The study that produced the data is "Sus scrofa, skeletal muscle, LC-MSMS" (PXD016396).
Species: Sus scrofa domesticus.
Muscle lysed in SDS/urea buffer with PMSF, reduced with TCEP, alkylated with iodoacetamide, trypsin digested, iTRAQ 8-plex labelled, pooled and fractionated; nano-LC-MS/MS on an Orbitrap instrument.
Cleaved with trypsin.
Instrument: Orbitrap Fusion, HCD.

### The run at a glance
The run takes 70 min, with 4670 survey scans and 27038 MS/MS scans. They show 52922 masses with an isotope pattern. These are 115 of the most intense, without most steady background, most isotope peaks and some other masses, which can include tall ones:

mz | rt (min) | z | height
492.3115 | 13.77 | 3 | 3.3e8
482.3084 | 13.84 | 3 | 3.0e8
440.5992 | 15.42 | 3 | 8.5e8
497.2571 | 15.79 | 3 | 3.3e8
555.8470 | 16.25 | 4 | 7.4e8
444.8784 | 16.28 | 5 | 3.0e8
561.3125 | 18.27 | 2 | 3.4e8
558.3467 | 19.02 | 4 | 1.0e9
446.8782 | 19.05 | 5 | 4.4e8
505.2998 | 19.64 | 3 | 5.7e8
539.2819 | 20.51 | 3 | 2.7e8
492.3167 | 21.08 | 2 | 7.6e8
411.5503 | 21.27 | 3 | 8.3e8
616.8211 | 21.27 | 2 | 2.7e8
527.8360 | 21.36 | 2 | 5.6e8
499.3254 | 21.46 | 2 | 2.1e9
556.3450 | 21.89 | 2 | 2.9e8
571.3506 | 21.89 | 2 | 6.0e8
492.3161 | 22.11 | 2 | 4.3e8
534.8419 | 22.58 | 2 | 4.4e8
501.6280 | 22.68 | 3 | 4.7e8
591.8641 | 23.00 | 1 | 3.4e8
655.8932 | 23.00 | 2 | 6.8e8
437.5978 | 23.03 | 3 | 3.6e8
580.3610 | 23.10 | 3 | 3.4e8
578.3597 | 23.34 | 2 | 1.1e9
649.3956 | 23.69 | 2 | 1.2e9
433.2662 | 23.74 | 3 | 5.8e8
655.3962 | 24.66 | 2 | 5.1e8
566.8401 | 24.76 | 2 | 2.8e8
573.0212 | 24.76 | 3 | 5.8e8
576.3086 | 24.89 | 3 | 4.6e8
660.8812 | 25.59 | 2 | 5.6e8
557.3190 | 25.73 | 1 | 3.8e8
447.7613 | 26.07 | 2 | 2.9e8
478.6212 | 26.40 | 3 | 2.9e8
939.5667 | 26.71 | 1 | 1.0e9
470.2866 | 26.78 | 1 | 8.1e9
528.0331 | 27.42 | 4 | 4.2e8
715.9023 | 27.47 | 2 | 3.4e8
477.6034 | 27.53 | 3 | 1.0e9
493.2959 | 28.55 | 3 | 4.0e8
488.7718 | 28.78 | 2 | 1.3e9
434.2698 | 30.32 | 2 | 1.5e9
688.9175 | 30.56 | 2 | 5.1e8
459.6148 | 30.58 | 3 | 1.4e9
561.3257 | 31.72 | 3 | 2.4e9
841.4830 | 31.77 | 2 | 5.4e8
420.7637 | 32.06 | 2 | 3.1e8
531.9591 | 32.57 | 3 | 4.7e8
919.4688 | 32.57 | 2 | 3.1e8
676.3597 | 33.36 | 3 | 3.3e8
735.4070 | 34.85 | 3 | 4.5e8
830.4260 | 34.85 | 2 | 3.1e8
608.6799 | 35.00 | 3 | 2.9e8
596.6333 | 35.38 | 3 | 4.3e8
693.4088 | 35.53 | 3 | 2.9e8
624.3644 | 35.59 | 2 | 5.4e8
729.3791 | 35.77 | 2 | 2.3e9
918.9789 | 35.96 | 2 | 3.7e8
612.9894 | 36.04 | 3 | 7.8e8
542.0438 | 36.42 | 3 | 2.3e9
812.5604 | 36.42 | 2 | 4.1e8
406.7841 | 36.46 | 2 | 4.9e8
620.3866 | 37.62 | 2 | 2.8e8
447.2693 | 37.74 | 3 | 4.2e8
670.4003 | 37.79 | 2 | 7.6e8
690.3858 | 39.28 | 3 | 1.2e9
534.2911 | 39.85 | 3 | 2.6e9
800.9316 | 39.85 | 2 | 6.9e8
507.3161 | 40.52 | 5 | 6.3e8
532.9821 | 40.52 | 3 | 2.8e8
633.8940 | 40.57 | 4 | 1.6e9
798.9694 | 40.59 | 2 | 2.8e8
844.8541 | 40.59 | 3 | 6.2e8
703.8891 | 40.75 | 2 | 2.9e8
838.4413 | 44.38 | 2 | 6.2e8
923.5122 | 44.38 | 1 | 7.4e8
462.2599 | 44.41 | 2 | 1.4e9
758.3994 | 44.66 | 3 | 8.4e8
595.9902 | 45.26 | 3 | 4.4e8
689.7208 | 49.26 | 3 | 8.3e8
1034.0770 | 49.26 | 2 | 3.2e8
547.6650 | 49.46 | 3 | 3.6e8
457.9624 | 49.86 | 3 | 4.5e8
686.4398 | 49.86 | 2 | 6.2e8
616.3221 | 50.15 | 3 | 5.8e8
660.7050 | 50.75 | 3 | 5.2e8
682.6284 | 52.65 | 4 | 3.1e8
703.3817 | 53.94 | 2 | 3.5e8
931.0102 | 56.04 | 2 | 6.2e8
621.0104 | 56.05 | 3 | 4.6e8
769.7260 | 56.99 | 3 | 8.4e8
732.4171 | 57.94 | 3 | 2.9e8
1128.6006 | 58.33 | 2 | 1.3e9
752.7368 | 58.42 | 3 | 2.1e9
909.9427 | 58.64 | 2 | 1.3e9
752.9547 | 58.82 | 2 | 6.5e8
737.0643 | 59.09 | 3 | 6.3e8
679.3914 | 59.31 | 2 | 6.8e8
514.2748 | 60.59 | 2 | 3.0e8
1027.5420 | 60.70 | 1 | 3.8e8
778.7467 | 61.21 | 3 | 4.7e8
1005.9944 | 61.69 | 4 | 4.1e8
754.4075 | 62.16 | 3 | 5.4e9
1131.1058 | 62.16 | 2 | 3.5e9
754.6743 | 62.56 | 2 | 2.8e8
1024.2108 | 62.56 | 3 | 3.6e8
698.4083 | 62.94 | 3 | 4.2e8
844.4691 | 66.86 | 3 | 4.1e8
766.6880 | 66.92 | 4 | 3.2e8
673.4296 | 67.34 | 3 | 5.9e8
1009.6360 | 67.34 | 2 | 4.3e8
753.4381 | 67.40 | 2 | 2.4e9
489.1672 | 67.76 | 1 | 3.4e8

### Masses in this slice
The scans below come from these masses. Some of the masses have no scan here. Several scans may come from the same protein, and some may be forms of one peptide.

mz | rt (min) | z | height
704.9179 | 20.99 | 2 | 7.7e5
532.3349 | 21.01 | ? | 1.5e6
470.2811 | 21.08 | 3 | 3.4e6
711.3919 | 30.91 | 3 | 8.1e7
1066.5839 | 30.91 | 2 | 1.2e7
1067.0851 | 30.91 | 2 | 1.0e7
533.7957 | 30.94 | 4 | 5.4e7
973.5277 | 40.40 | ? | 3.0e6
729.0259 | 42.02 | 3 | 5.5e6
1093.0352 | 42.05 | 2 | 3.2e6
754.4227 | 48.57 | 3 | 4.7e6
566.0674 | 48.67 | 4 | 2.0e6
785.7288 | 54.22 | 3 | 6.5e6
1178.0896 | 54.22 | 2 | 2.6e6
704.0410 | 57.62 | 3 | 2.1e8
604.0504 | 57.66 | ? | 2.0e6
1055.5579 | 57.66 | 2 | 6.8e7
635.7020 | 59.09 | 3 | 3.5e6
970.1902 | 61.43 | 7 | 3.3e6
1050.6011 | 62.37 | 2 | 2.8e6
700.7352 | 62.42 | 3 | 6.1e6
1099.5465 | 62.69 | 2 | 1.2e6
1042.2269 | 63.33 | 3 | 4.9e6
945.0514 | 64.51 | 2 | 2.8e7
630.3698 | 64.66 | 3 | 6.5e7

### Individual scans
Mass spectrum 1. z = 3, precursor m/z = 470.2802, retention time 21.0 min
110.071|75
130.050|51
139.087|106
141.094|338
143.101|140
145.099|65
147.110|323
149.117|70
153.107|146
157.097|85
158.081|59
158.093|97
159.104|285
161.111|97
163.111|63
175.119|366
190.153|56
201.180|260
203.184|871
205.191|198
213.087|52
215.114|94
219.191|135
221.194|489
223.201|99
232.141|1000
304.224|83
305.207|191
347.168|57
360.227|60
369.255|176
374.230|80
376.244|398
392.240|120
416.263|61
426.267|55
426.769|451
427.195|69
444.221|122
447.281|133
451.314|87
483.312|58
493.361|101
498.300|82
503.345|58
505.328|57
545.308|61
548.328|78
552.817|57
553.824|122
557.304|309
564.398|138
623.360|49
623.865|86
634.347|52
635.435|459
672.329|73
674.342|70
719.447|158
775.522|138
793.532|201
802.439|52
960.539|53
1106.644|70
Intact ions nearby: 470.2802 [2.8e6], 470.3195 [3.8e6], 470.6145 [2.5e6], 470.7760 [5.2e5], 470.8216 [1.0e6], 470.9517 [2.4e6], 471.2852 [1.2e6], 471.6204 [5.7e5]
Identified fragments: y1 (175.119), y2 (232.141), y3 (347.168), y4 (444.221), y5 (557.304), y6 (672.329), b1(2+) (369.255), b2(2+) (426.769), b3(2+) (483.312), y1-NH3 (158.093), y2-NH3 (215.114), y4-NH3 (427.195)
Ranked matches:
1) (+304.21)-K(+304.21)DLPDGR: confident
From: Titin (A0A480SN35)

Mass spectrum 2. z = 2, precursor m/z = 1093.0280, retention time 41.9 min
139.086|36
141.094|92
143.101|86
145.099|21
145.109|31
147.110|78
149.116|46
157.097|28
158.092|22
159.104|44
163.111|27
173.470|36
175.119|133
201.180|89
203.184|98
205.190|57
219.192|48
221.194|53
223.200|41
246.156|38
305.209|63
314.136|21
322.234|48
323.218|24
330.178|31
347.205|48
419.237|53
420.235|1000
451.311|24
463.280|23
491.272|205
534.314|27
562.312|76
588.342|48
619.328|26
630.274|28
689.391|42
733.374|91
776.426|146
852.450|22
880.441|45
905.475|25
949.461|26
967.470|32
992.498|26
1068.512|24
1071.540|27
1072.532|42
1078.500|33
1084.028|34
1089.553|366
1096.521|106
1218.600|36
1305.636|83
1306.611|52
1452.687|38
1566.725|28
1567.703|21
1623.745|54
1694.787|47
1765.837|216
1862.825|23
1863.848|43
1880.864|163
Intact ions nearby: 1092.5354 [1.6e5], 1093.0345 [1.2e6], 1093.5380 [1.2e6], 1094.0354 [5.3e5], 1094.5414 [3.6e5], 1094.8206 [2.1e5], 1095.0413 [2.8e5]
Identified fragments: y1 (175.119), y2 (246.156), y3 (347.205), y6 (588.342), y7 (689.391), y8 (776.426), y9 (905.475), y10 (992.498), y11 (1089.553), y12 (1218.600), y13 (1305.636), y14 (1452.687), y15 (1566.725), y16 (1623.745), y17 (1694.787), y18 (1765.837), b1 (420.235), b2 (491.272), b3 (562.312), b4 (619.328), b5 (733.374), b6 (880.441), b7 (967.470), b8 (1096.521), y1-NH3 (158.092), y3-NH3 (330.178), y11-H2O (1071.540), y11-NH3 (1072.532), b7-H2O (949.461), b8-H2O (1078.500), a2 (463.280), a3 (534.314), a6 (852.450), precursor-H2O(2+) (1084.028), int. SEP (314.136), cleaved tag (305.209)
Ranked matches:
1) (+304.21)-N(+0.98)AAGNFSEPSESTGAITAR: confident
From: Titin (A0A480SN35)

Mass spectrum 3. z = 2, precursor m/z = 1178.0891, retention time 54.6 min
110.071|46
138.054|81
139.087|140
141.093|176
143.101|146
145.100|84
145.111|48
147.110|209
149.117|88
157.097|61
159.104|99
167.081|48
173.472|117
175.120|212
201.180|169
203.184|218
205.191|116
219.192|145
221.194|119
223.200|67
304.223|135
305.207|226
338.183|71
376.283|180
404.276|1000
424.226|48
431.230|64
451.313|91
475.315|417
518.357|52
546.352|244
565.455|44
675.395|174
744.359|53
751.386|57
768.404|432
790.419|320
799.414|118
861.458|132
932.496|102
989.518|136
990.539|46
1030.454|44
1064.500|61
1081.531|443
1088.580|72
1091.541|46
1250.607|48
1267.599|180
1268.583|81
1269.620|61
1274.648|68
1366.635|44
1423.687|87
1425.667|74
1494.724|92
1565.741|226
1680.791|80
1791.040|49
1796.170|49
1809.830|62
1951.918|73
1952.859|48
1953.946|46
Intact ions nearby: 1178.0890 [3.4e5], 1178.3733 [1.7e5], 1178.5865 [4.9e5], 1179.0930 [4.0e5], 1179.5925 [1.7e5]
Identified fragments: y1 (175.120), y2 (338.183), y6 (768.404), y9 (1081.531), y11 (1267.599), y13 (1423.687), y14 (1494.724), y15 (1565.741), y16 (1680.791), y17 (1809.830), y19 (1951.918), b1 (404.276), b2 (475.315), b3 (546.352), b4 (675.395), b5 (790.419), b6 (861.458), b7 (932.496), b8 (989.518), b9 (1088.580), b11 (1274.648), y6-NH3 (751.386), y9-NH3 (1064.500), a1 (376.283), a3 (518.357), int. GV (157.097), int. PSVF (431.230)
Ranked matches:
1) (+304.21)-VAAEN(+0.98)AAGVGEPSEPSVFYR: confident
From: Titin (A0A480SN35)

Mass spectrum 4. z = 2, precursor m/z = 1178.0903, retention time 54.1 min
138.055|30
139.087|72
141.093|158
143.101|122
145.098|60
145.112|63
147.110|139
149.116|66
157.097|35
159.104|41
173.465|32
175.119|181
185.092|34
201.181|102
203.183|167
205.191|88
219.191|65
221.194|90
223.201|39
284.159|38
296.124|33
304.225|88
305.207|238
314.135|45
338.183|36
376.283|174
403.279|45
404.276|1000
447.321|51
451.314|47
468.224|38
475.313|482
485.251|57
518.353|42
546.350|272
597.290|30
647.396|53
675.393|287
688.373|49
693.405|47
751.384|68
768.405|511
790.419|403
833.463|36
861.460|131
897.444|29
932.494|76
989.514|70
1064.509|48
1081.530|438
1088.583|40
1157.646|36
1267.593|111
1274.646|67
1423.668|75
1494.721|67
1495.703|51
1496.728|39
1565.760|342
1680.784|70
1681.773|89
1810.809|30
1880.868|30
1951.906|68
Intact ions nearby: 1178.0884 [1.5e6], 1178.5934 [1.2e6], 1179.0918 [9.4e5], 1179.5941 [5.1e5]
The same precursor as scan 3. Shared peaks include that scan's y6, y9, y11, y13, y14, y15, y16 and y19.
Identified fragments: y1 (175.119), y2 (338.183), y3 (485.251), y6 (768.405), y7 (897.444), y9 (1081.530), y11 (1267.593), y13 (1423.668), y14 (1494.721), y15 (1565.760), y16 (1680.784), y18 (1880.868), y19 (1951.906), b1 (404.276), b2 (475.313), b3 (546.350), b4 (675.393), b5 (790.419), b6 (861.460), b7 (932.494), b8 (989.514), b9 (1088.583), b11 (1274.646), y3-NH3 (468.224), y6-NH3 (751.384), y9-NH3 (1064.509), a1 (376.283), a2 (447.321), a3 (518.353), a6 (833.463), int. GV (157.097), int. PS (185.092), int. PSV (284.159), int. EPS-H2O (296.124), int. EPS (314.135), int. PSEPSV (597.290), y16 iso1 (1681.773)
Ranked matches:
1) (+304.21)-VAAEN(+0.98)AAGVGEPSEPSVFYR: confident
From: Titin (A0A480SN35)

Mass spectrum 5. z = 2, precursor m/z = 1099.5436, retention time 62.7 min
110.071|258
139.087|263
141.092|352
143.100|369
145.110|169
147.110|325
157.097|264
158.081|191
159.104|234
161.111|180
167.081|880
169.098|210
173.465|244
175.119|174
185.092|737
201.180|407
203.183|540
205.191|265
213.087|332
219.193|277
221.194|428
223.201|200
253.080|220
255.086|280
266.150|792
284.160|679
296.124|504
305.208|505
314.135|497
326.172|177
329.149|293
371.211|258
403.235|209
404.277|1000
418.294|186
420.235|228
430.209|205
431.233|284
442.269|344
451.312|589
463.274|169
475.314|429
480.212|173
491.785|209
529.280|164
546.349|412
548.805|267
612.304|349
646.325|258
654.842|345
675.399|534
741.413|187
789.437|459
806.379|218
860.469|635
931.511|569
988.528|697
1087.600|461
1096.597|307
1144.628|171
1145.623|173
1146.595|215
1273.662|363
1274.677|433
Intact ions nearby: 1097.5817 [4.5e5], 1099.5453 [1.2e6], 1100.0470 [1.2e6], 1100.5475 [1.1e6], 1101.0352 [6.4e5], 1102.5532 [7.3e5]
Against scan 3, the neutral mass is about 157.09 Da lighter. Shared peaks include scan 3's b1, b2, b3 and b4.
Identified fragments: y2 (329.149), y5 (612.304), b1 (404.277), b2 (475.314), b3 (546.349), b4 (675.399), b5 (789.437), b6 (860.469), b7 (931.511), b8 (988.528), b9 (1087.600), b10 (1144.628), b11 (1273.662), int. PSV-H2O (266.150), int. PSV (284.160), int. EPS-H2O (296.124), int. EPS (314.135), b10 iso1 (1145.623), b11 iso1 (1274.677)
Ranked matches:
1) (+304.21)-VAAENAAGVGEPSEPSVFY: confident
From: Titin (A0A480SN35)

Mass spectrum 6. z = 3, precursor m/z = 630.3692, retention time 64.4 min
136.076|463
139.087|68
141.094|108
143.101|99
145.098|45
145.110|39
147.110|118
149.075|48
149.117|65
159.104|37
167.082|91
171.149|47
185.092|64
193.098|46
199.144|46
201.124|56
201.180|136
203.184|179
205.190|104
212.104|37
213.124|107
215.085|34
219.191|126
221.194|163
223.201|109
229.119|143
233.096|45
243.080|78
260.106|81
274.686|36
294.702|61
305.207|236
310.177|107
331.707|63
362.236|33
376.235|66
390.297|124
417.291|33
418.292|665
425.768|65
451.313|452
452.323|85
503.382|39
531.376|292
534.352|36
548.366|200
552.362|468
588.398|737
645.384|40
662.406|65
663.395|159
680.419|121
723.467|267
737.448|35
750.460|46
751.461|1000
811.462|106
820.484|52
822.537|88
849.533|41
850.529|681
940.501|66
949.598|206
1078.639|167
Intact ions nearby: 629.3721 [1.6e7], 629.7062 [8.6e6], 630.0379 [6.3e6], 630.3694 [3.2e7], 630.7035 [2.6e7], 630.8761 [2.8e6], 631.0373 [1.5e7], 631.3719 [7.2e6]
Identified fragments: y1 (451.313), y2 (552.362), y3 (680.419), y4 (811.462), y5 (940.501), b1 (418.292), b2 (531.376), b3 (588.398), b4 (751.461), b5 (850.529), b6 (949.598), b7 (1078.639), y2-H2O (534.352), y3-H2O (662.406), y3-NH3 (663.395), y3-H2O(2+) (331.707), a1 (390.297), a2 (503.382), a4 (723.467), a5 (822.537), int. VV-CO (171.149), int. VV (199.144), int. VE-CO (201.124), int. VE (229.119), int. MQ (260.106), imm Y (136.076)
Ranked matches:
1) (+304.21)-IIGYVVEMQTK(+304.21): confident
From: Titin (A0A480SN35)

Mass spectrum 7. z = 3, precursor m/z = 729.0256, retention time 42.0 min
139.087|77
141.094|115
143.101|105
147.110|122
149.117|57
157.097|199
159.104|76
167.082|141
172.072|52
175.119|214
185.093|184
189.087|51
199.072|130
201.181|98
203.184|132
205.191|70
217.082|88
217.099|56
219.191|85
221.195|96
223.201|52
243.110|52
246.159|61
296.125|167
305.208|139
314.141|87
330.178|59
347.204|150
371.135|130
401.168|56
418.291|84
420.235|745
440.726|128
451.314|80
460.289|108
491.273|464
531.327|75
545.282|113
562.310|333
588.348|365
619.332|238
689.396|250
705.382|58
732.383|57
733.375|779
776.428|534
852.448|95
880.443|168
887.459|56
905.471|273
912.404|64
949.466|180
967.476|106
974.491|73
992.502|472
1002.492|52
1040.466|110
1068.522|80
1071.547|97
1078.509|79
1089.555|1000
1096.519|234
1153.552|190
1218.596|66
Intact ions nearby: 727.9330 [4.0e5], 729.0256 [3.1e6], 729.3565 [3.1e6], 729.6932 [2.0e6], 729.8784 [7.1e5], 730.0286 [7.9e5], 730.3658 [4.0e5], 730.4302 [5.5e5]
The same neutral mass as scan 2, at another charge and at about the same time. Shared peaks include that scan's y3, y6, y7, y8, y9, y10, y11 and y12.
Identified fragments: y1 (175.119), y2 (246.159), y3 (347.204), y4 (460.289), y5 (531.327), y6 (588.348), y7 (689.396), y8 (776.428), y9 (905.471), y10 (992.502), y11 (1089.555), y11(2+) (545.282), y12 (1218.596), b1 (420.235), b2 (491.273), b3 (562.310), b4 (619.332), b5 (733.375), b6 (880.443), b7 (967.476), b8 (1096.519), y3-NH3 (330.178), y9-H2O (887.459), y10-H2O (974.491), y11-H2O (1071.547), b7-H2O (949.466), b8-H2O (1078.509), a5 (705.382), a6 (852.448), a8 (1068.522), int. PS-CO (157.097), int. PS-H2O (167.082), int. GN (172.072), int. PS (185.093), int. ST (189.087), int. SE-H2O (199.072), int. SE (217.082), int. AGN (243.110), int. SEPS (401.168)
Ranked matches:
1) (+304.21)-N(+0.98)AAGNFSEPSESTGAITAR: confident
From: Titin (A0A480SN35)

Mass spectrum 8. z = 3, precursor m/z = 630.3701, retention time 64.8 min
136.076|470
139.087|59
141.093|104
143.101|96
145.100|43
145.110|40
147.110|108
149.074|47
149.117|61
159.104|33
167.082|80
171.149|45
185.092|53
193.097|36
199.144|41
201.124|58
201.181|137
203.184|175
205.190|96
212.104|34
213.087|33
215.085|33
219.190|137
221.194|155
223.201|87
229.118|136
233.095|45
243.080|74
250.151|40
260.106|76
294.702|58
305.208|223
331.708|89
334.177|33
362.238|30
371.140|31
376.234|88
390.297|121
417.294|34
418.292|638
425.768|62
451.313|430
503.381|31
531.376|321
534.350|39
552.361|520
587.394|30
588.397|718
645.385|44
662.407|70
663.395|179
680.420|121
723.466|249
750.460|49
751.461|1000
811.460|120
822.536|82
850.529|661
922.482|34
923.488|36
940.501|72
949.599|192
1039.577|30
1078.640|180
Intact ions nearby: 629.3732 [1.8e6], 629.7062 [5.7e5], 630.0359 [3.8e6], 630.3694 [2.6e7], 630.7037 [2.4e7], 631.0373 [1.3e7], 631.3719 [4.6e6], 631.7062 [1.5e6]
Same precursor as scan 6 and at about the same time. Shared peaks include that scan's b5, b6, b7, y1, y2, y3, y4 and y5.
Identified fragments: y1 (451.313), y2 (552.361), y3 (680.420), y4 (811.460), y5 (940.501), y6 (1039.577), b1 (418.292), b2 (531.376), b3 (588.397), b4 (751.461), b5 (850.529), b6 (949.599), b7 (1078.640), y2-H2O (534.350), y3-H2O (662.407), y3-NH3 (663.395), y3-H2O(2+) (331.708), y5-H2O (922.482), a1 (390.297), a2 (503.381), a4 (723.466), a5 (822.536), int. VV-CO (171.149), int. VV (199.144), int. VE-CO (201.124), int. VE (229.118), int. MQ (260.106), imm Y (136.076), y5-H2O iso1 (923.488)
Ranked matches:
1) (+304.21)-IIGYVVEMQTK(+304.21): confident
From: Titin (A0A480SN35)

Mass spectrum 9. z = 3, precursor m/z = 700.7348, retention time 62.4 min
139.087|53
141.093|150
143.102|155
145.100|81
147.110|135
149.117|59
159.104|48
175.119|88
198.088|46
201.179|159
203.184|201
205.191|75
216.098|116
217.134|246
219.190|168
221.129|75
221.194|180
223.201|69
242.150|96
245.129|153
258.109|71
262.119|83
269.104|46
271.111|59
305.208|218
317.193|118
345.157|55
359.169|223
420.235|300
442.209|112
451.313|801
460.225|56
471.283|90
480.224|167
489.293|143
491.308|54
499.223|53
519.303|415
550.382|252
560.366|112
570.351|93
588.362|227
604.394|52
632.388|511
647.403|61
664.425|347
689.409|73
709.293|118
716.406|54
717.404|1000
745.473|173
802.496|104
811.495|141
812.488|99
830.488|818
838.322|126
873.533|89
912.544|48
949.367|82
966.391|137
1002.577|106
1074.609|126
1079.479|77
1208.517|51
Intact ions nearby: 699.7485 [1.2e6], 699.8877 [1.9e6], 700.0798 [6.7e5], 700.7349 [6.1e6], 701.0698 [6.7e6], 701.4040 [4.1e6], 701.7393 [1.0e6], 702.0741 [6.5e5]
Identified fragments: y1 (451.313), y2 (550.382), y3 (664.425), y4 (811.495), y5 (912.544), b2 (489.293), b3 (588.362), b4 (717.404), b5 (830.488), b7 (1074.609), y3-NH3 (647.403), b2-H2O (471.283), b3-H2O (570.351), a3 (560.366), a4 (689.409), a5 (802.496), int. NT (216.098), int. PF-CO (217.134), int. PF (245.129), int. FN (262.119), int. PFN (359.169)
Ranked matches:
1) (+304.21)-PSVELPFNTFNVK(+304.21): confident
From: Titin (A0A480SN35)

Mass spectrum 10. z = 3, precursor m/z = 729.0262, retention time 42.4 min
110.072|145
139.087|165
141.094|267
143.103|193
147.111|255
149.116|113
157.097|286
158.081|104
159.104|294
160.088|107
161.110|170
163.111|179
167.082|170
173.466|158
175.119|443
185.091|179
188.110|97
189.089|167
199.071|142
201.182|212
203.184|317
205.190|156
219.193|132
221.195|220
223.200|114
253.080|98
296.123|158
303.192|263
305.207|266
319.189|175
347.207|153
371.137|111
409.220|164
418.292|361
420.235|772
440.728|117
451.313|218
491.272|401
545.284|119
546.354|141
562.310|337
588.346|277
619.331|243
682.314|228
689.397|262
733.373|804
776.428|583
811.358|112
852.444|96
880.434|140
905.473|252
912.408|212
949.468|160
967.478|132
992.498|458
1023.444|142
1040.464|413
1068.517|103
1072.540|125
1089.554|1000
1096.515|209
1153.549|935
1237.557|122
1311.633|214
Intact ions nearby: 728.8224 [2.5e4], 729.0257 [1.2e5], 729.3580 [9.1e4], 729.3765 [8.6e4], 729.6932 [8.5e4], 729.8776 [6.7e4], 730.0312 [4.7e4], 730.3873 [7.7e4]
Same precursor as scan 7 and at about the same time. Recurring here: that scan's y3, y6, y7, y8, y9, y10, y11 and y11(2+).
Identified fragments: y1 (175.119), y3 (347.207), y6 (588.346), y7 (689.397), y8 (776.428), y9 (905.473), y10 (992.498), y11 (1089.554), y11(2+) (545.284), b1 (420.235), b2 (491.272), b3 (562.310), b4 (619.331), b5 (733.373), b6 (880.434), b7 (967.478), b8 (1096.515), y11-NH3 (1072.540), b7-H2O (949.468), int. PS-CO (157.097), int. PS-H2O (167.082), int. PS (185.091)
Ranked matches:
1) (+304.21)-N(+0.98)AAGNFSEPSESTGAITAR: confident
From: Titin (A0A480SN35)

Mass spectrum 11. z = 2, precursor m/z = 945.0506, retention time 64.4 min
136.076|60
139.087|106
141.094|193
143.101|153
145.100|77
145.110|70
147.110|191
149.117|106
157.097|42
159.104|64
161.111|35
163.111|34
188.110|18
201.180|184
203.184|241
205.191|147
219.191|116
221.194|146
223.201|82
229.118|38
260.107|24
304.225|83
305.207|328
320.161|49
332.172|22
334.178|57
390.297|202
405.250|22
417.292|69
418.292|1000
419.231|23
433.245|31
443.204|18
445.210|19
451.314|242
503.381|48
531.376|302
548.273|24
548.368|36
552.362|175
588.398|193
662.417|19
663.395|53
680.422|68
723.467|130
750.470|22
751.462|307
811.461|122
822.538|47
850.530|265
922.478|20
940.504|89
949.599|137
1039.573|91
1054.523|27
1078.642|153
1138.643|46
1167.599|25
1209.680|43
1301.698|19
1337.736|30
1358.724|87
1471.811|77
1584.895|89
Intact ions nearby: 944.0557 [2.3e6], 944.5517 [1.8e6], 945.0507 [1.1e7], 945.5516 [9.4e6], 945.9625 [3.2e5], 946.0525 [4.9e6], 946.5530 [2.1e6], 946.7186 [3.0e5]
Same neutral mass as scan 6, at another charge and at about the same time. The peaks in common include that scan's b5, b6, b7, y1, y2, y3, y4 and y5.
Identified fragments: y1 (451.314), y2 (552.362), y3 (680.422), y4 (811.461), y5 (940.504), y6 (1039.573), y7 (1138.643), y8 (1301.698), y9 (1358.724), y10 (1471.811), b1 (418.292), b2 (531.376), b3 (588.398), b4 (751.462), b5 (850.530), b6 (949.599), b7 (1078.642), b8 (1209.680), b9 (1337.736), y3-H2O (662.417), y3-NH3 (663.395), a1 (390.297), a2 (503.381), a4 (723.467), a5 (822.538), int. VE (229.118), int. MQ (260.107), int. GYV (320.161), int. IGYV (433.245), imm Y (136.076)
Ranked matches:
1) (+304.21)-IIGYVVEMQTK(+304.21): confident
From: Titin (A0A480SN35)

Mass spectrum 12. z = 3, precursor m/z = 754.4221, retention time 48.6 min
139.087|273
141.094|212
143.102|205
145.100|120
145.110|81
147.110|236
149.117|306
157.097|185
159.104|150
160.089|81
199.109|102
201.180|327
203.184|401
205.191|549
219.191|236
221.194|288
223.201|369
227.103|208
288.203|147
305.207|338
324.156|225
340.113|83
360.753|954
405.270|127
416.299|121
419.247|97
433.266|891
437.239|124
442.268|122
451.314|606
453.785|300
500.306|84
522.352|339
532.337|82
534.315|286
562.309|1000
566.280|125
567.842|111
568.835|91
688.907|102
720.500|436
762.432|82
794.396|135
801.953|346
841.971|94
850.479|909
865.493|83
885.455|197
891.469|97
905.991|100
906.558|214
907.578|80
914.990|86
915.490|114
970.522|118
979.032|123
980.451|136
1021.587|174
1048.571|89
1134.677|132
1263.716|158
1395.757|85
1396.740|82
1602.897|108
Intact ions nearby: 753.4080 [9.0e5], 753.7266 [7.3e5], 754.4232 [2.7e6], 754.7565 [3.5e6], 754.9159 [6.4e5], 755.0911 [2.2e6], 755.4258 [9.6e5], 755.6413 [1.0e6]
Identified fragments: y1 (451.314), y3 (720.500), y3(2+) (360.753), y5 (906.558), y5(2+) (453.785), y6 (1021.587), y7 (1134.677), y7(2+) (567.842), y8 (1263.716), y9(2+) (688.907), y11 (1602.897), y11(2+) (801.953), y12(2+) (850.479), y13(2+) (914.990), b1 (433.266), b2 (562.309), b5 (885.455), b13(2+) (905.991), y12-NH3(2+) (841.971), a1 (405.270), a2 (534.315), int. EP-CO (199.109), int. EP (227.103), int. EPP (324.156), int. PPEI (437.239), int. PPEIE (566.280), y13(2+) iso1 (915.490)
Ranked matches:
1) (+304.21)-QEPPEIELDADLRK(+304.21): confident
From: Titin (A0A480SN35)

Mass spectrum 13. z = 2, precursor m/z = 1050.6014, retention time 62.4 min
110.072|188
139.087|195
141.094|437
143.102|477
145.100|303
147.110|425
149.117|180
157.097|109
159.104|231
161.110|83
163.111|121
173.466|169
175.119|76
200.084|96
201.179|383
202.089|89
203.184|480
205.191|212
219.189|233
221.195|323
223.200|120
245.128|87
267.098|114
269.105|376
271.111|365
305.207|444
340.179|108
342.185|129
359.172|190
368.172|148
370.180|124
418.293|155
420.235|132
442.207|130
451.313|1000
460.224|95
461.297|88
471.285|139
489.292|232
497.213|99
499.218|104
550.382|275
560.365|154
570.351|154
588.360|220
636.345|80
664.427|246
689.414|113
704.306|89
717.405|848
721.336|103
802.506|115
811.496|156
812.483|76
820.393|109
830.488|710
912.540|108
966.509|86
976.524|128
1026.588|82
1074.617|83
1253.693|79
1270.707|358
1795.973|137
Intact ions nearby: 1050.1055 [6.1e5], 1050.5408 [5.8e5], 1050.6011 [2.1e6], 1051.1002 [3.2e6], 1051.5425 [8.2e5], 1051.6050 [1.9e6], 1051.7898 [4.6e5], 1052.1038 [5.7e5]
Same neutral mass as scan 9, in a different charge state and at about the same time. Shared peaks include that scan's b4, b5, b7, y1, y2, y3, y4 and y5.
Identified fragments: y1 (451.313), y2 (550.382), y3 (664.427), y4 (811.496), y5 (912.540), y6 (1026.588), y8 (1270.707), b2 (489.292), b3 (588.360), b4 (717.405), b5 (830.488), b7 (1074.617), y8-NH3 (1253.693), b2-H2O (471.285), b3-H2O (570.351), b5-H2O (812.483), a2 (461.297), a3 (560.365), a4 (689.414), int. PFN (359.172)
Ranked matches:
1) (+304.21)-PSVELPFNTFNVK(+304.21): confident
From: Titin (A0A480SN35)

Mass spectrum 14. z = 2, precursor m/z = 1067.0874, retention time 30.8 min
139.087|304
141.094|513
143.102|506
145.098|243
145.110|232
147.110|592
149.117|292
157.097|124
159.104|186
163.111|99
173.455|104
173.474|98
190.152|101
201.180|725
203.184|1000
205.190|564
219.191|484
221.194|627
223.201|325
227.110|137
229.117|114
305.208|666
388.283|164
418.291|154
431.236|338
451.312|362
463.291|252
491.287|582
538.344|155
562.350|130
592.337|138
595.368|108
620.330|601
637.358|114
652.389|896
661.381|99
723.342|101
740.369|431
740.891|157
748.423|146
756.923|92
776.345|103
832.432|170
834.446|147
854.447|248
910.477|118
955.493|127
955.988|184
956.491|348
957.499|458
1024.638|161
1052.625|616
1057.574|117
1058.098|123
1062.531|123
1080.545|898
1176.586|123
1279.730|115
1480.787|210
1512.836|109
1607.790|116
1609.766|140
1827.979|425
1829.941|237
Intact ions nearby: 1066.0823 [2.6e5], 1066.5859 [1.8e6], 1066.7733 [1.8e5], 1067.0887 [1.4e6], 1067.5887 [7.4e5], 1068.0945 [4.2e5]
Identified fragments: y1 (451.312), y2 (538.344), y3 (595.368), y4 (652.389), y6 (854.447), y8 (1080.545), y9 (1512.836), y9(2+) (756.923), b1 (491.287), b2 (620.330), b3 (1052.625), b7 (1480.787), b7(2+) (740.891), y8-H2O (1062.531), b10-H2O(2+) (832.432), a1 (463.291), a2 (592.337), a3 (1024.638), precursor-H2O(2+) (1057.574)
Ranked matches:
1) (+304.21)-WEK(+304.21)PESDGGSK(+304.21) as its M+1 isotope: confident
From: Titin (A0A480SN35)

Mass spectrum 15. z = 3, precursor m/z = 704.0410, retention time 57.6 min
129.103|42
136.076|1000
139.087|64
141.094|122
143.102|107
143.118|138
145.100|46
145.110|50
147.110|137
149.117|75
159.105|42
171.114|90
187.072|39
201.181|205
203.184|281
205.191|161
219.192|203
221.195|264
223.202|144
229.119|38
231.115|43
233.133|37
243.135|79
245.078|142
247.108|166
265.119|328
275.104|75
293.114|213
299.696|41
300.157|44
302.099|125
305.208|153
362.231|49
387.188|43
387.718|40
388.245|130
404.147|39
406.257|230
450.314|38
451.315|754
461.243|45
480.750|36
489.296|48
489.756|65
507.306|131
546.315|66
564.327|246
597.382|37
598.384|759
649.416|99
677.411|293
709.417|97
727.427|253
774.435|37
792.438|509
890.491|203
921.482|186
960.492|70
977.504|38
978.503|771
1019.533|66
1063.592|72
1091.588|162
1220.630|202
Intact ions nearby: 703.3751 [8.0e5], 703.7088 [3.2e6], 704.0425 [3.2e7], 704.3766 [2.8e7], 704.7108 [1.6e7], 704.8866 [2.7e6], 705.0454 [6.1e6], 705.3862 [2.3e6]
Identified fragments: y1 (451.315), y2 (598.384), y2(2+) (299.696), y3 (727.427), y4 (890.491), y5 (1019.533), b1 (406.257), b2 (507.306), b3 (564.327), b4 (677.411), b5 (792.438), b6 (921.482), b7 (978.503), b8 (1091.588), b9 (1220.630), y3-H2O (709.417), b2-H2O (489.296), b3-H2O (546.315), b5-H2O (774.435), b7-H2O (960.492), a4 (649.416), a8 (1063.592), int. GL-CO (143.118), int. GL (171.114), int. EG (187.072), int. LD (229.119), int. LE (243.135), int. DE (245.078), int. EY-CO (265.119), int. EY-H2O (275.104), int. EY (293.114), int. EGL (300.157), int. DEG (302.099), int. TGLD (387.188), imm Y (136.076)
Ranked matches:
1) (+304.21)-TTGLDEGLEYEFK(+304.21): confident
From: Titin (A0A480SN35)

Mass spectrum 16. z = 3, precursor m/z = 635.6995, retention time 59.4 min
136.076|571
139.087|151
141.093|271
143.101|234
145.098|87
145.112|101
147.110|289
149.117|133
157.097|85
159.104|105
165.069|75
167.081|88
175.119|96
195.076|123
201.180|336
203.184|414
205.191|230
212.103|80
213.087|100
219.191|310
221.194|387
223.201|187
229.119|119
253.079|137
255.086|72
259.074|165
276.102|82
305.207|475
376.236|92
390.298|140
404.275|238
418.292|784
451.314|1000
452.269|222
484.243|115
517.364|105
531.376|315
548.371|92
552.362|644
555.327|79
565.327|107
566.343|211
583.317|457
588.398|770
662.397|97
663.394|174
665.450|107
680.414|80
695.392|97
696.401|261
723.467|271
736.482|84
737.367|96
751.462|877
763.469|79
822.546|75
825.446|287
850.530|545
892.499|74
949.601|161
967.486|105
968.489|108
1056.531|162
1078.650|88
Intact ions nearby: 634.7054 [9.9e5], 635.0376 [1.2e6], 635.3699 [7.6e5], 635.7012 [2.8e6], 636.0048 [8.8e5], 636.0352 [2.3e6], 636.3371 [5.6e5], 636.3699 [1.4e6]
Against scan 8, this peptide measures about 15.99 Da heavier. Recurring here: that scan's b3, b4, b5, b6, b7, y1, y2 and y3.
Identified fragments: y1 (451.314), y2 (552.362), y3 (680.414), b1 (418.292), b2 (531.376), b3 (588.398), b4 (751.462), b5 (850.530), b6 (949.601), b7 (1078.650), y3-H2O (662.397), y3-NH3 (663.394), y5-CH4SO (892.499), a1 (390.298), a4 (723.467), int. VE (229.119), int. M(+15.99)Q (276.102), imm Y (136.076)
Ranked matches:
1) (+304.21)-IIGYVVEM(+15.99)QTK(+304.21): confident
From: Titin (A0A480SN35)

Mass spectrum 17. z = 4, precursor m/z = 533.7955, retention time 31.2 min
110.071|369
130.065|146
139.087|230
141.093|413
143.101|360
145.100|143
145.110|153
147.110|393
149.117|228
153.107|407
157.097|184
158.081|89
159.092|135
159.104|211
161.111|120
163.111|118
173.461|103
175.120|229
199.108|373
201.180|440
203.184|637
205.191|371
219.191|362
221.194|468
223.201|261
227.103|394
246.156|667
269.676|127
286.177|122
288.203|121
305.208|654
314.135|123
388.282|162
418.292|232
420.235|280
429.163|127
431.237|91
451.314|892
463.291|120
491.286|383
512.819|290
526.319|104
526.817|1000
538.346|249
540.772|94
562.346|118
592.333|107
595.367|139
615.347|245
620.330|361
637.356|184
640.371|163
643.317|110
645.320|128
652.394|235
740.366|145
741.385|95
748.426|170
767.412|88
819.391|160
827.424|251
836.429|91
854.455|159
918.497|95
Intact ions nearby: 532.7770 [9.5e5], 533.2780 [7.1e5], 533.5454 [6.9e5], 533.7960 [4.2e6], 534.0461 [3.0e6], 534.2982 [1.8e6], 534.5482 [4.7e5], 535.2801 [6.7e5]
Identified fragments: y1 (451.314), y2 (538.346), y2(2+) (269.676), y3 (595.367), y4 (652.394), y5 (767.412), y8(2+) (540.772), b1 (491.286), b2 (620.330), b3(2+) (526.817), y6-H2O (836.429), a1 (463.291), a2 (592.333), imm W (159.092), cleaved tag (305.208)
Ranked matches:
1) (+304.21)-WEK(+304.21)PESDGGSK(+304.21): confident
From: Titin (A0A480SN35)

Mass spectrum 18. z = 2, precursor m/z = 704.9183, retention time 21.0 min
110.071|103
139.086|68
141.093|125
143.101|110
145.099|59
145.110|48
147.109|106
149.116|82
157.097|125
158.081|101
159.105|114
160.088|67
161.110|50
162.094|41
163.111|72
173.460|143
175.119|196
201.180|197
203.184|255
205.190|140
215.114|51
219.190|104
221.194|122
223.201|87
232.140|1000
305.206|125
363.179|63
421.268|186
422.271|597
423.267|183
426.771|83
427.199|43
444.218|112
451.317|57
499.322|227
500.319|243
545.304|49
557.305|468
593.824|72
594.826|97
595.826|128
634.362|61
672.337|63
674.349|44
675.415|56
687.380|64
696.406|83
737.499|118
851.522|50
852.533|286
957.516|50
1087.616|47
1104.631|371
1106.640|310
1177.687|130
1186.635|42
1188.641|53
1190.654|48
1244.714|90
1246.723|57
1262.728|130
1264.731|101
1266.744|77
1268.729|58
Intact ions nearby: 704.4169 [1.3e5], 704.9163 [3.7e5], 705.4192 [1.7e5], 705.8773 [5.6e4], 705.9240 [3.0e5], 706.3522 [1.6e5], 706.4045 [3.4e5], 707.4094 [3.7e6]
Same neutral mass as scan 1, at another charge and at about the same time. Recurring here: scan 1's y1, y2, y4, y5 and y6.
Identified fragments: y1 (175.119), y2 (232.140), y4 (444.218), y5 (557.305), y6 (672.337), b1 (737.499), b2 (852.533), b5 (1177.687), y2-NH3 (215.114), y4-NH3 (427.199), precursor-NH3(2+) (696.406)
Ranked matches:
1) (+304.21)-K(+304.21)DLPDGR: probable
From: Titin (A0A480SN35)

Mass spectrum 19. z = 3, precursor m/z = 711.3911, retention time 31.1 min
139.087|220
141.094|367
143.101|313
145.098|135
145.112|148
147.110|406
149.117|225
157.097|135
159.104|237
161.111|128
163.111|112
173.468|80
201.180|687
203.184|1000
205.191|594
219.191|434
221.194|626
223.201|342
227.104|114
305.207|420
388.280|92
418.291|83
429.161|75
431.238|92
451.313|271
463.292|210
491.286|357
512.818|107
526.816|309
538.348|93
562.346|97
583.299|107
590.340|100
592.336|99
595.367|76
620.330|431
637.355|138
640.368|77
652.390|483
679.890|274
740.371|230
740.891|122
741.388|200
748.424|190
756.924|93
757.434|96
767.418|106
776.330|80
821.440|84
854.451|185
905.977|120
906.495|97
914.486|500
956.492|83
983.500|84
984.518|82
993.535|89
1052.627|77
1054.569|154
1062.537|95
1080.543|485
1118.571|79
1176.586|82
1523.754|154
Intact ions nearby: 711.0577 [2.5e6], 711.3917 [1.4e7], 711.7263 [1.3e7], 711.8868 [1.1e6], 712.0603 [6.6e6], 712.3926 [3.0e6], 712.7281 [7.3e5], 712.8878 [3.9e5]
The same neutral mass as scan 17, at another charge and at about the same time. The peaks in common include that scan's b1, b2, b3(2+), y1, y2, y3, y4 and y5.
Identified fragments: y1 (451.313), y2 (538.348), y3 (595.367), y4 (652.390), y5 (767.418), y6 (854.451), y7 (983.500), y8 (1080.543), y9(2+) (756.924), y10(2+) (821.440), b1 (491.286), b2 (620.330), b3 (1052.627), b3(2+) (526.816), b7(2+) (740.891), y8-H2O (1062.537), y9-NH3(2+) (748.424), a1 (463.292), a2 (592.336), int. PESD (429.161), b7(2+) iso1 (741.388)
Ranked matches:
1) (+304.21)-WEK(+304.21)PESDGGSK(+304.21): confident
From: Titin (A0A480SN35)

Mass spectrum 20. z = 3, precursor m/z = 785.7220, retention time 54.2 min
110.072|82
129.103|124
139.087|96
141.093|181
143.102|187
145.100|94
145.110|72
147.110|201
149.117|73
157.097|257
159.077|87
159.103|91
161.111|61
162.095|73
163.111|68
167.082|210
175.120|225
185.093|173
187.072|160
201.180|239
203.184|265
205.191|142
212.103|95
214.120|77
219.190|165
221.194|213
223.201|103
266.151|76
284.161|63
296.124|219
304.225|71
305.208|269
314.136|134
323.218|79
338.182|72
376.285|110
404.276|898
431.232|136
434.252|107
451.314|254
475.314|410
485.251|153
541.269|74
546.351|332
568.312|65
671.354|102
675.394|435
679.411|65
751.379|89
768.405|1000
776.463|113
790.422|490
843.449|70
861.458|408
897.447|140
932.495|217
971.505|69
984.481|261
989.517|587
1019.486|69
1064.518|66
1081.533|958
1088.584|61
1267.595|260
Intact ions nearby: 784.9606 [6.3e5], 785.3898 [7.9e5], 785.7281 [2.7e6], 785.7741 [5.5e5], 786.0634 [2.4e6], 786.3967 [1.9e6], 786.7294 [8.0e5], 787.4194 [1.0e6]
Same neutral mass as scan 3, at another charge and at about the same time. Recurring here: scan 3's b7, b8, b9, y1, y2, y6, y9 and y11.
Identified fragments: y1 (175.120), y2 (338.182), y3 (485.251), y5 (671.354), y6 (768.405), y7 (897.447), y8 (984.481), y9 (1081.533), y9(2+) (541.269), y11 (1267.595), b1 (404.276), b2 (475.314), b3 (546.351), b4 (675.394), b5 (790.422), b6 (861.458), b7 (932.495), b8 (989.517), b9 (1088.584), y6-NH3 (751.379), y9-NH3 (1064.518), b6-H2O (843.449), b8-H2O (971.505), a1 (376.285), int. GV-CO (129.103), int. GV (157.097), int. N(+0.98)A-CO (159.077), int. PS-H2O (167.082), int. PS (185.093), int. N(+0.98)A (187.072), int. GVG (214.120), int. PSV-H2O (266.151), int. PSV (284.161), int. EPS-H2O (296.124), int. EPS (314.136)
Ranked matches:
1) (+304.21)-VAAEN(+0.98)AAGVGEPSEPSVFYR: confident
From: Titin (A0A480SN35)

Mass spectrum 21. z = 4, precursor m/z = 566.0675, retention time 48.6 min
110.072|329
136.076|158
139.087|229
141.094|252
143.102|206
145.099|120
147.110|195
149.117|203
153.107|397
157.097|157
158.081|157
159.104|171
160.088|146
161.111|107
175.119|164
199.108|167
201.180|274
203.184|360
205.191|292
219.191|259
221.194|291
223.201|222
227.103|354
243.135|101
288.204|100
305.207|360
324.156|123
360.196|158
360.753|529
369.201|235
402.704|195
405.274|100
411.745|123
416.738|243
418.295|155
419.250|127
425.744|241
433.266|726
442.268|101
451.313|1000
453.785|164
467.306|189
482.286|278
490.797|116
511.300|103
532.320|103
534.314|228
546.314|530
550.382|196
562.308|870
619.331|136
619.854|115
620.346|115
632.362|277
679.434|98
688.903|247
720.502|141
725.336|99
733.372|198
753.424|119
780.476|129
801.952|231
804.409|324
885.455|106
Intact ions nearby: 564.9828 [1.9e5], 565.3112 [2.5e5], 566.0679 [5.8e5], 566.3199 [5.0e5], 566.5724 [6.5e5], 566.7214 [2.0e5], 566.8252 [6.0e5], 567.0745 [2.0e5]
The same neutral mass as scan 12, at another charge and at about the same time. Shared peaks include that scan's b2, b5, y1, y3, y3(2+), y5(2+), y9(2+) and y11(2+).
Identified fragments: y1 (451.313), y3 (720.502), y3(2+) (360.753), y5(2+) (453.785), y6(2+) (511.300), y8(2+) (632.362), y9(2+) (688.903), y10(2+) (753.424), y11(2+) (801.952), y12(4+) (425.744), b1 (433.266), b2 (562.308), b5 (885.455), a1 (405.274), a2 (534.314), int. EPP (324.156)
Ranked matches:
1) (+304.21)-QEPPEIELDADLRK(+304.21): confident
From: Titin (A0A480SN35)

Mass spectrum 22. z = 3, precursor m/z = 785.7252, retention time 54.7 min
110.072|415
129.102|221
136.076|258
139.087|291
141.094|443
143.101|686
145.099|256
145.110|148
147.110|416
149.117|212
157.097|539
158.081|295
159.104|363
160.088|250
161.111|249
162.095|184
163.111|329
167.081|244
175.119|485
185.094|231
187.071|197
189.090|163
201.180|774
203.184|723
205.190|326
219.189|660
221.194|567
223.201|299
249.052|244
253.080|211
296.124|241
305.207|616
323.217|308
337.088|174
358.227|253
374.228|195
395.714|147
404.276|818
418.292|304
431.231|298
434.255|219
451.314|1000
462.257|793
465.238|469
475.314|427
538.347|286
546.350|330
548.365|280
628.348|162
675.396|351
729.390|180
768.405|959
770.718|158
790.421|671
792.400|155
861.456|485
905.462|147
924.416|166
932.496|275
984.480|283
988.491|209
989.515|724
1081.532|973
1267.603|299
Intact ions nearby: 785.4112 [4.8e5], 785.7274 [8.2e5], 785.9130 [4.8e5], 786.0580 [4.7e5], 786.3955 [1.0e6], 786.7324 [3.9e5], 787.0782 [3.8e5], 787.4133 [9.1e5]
The same precursor as scan 20. Recurring here: scan 20's b6, b7, b8, y1, y6, y8, y9 and y11.
Identified fragments: y1 (175.119), y6 (768.405), y8 (984.480), y9 (1081.532), y11 (1267.603), b1 (404.276), b2 (475.314), b3 (546.350), b4 (675.396), b5 (790.421), b6 (861.456), b7 (932.496), b8 (989.515), int. PSVF (431.231), imm Y (136.076)
Ranked matches:
1) (+304.21)-VAAEN(+0.98)AAGVGEPSEPSVFYR: confident
From: Titin (A0A480SN35)

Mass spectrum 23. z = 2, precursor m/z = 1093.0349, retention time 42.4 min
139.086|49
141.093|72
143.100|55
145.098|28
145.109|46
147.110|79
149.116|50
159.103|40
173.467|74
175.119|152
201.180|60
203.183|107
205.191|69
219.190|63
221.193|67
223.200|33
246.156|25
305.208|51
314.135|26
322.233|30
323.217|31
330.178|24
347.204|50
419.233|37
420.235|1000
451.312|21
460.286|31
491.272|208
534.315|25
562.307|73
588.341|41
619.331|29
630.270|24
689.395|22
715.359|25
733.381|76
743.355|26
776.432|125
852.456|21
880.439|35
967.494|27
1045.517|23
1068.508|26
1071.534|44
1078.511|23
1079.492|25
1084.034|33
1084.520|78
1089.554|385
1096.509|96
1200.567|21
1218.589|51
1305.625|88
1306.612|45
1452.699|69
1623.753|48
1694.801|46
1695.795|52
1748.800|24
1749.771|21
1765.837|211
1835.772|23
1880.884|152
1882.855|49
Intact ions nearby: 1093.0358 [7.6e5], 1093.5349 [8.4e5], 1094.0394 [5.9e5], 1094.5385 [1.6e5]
The same neutral mass as scan 7, in a different charge state and at about the same time. The peaks in common include that scan's y2, y3, y4, y6, y7, y8, y11 and y12.
Identified fragments: y1 (175.119), y2 (246.156), y3 (347.204), y4 (460.286), y6 (588.341), y7 (689.395), y8 (776.432), y11 (1089.554), y12 (1218.589), y13 (1305.625), y14 (1452.699), y16 (1623.753), y17 (1694.801), y18 (1765.837), b1 (420.235), b2 (491.272), b3 (562.307), b4 (619.331), b5 (733.381), b6 (880.439), b7 (967.494), b8 (1096.509), y3-NH3 (330.178), y11-H2O (1071.534), y12-H2O (1200.567), y18-NH3 (1748.800), b5-H2O (715.359), b8-H2O (1078.511), b8-NH3 (1079.492), a3 (534.315), precursor-H2O(2+) (1084.034), precursor-NH3(2+) (1084.520), int. SEP (314.135), y17 iso1 (1695.795)
Ranked matches:
1) (+304.21)-N(+0.98)AAGNFSEPSESTGAITAR: confident
From: Titin (A0A480SN35)

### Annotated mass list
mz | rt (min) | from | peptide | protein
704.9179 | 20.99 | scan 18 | (+304.21)-K(+304.21)DLPDGR | Titin (A0A480SN35)
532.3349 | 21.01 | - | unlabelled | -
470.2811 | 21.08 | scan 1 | (+304.21)-K(+304.21)DLPDGR | Titin (A0A480SN35)
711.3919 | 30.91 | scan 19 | (+304.21)-WEK(+304.21)PESDGGSK(+304.21) | Titin (A0A480SN35)
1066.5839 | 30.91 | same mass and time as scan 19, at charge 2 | (+304.21)-WEK(+304.21)PESDGGSK(+304.21) | Titin (A0A480SN35)
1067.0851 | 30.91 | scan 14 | (+304.21)-WEK(+304.21)PESDGGSK(+304.21) as its M+1 isotope | Titin (A0A480SN35)
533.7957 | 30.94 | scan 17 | (+304.21)-WEK(+304.21)PESDGGSK(+304.21) | Titin (A0A480SN35)
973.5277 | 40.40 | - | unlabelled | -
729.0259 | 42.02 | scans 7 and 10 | (+304.21)-N(+0.98)AAGNFSEPSESTGAITAR | Titin (A0A480SN35)
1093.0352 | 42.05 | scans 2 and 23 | (+304.21)-N(+0.98)AAGNFSEPSESTGAITAR | Titin (A0A480SN35)
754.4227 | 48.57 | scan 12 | (+304.21)-QEPPEIELDADLRK(+304.21) | Titin (A0A480SN35)
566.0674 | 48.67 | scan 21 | (+304.21)-QEPPEIELDADLRK(+304.21) | Titin (A0A480SN35)
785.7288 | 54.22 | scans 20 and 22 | (+304.21)-VAAEN(+0.98)AAGVGEPSEPSVFYR | Titin (A0A480SN35)
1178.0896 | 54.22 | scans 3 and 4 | (+304.21)-VAAEN(+0.98)AAGVGEPSEPSVFYR | Titin (A0A480SN35)
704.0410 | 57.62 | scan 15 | (+304.21)-TTGLDEGLEYEFK(+304.21) | Titin (A0A480SN35)
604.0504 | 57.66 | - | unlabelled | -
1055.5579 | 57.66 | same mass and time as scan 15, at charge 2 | (+304.21)-TTGLDEGLEYEFK(+304.21) | Titin (A0A480SN35)
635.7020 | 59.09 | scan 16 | (+304.21)-IIGYVVEM(+15.99)QTK(+304.21) | Titin (A0A480SN35)
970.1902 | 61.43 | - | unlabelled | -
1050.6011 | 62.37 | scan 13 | (+304.21)-PSVELPFNTFNVK(+304.21) | Titin (A0A480SN35)
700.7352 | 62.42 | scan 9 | (+304.21)-PSVELPFNTFNVK(+304.21) | Titin (A0A480SN35)
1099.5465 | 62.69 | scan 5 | (+304.21)-VAAENAAGVGEPSEPSVFY | Titin (A0A480SN35)
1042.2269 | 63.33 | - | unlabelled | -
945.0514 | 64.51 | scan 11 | (+304.21)-IIGYVVEMQTK(+304.21) | Titin (A0A480SN35)
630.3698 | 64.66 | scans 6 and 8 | (+304.21)-IIGYVVEMQTK(+304.21) | Titin (A0A480SN35)

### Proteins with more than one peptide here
- Scans 1, 2, 3, 4, 5, 6, 7, 8, 9, 10, 11, 12, 13, 14, 15, 16, 17, 18, 19, 20, 21, 22 and 23: 9 peptides of Titin (A0A480SN35). These scans cover residues 19341-19353, 19417-19423, 19456-19474, 19751-19770, 19877-19890, 20091-20112 and 20170-20182 of its 28113 residues.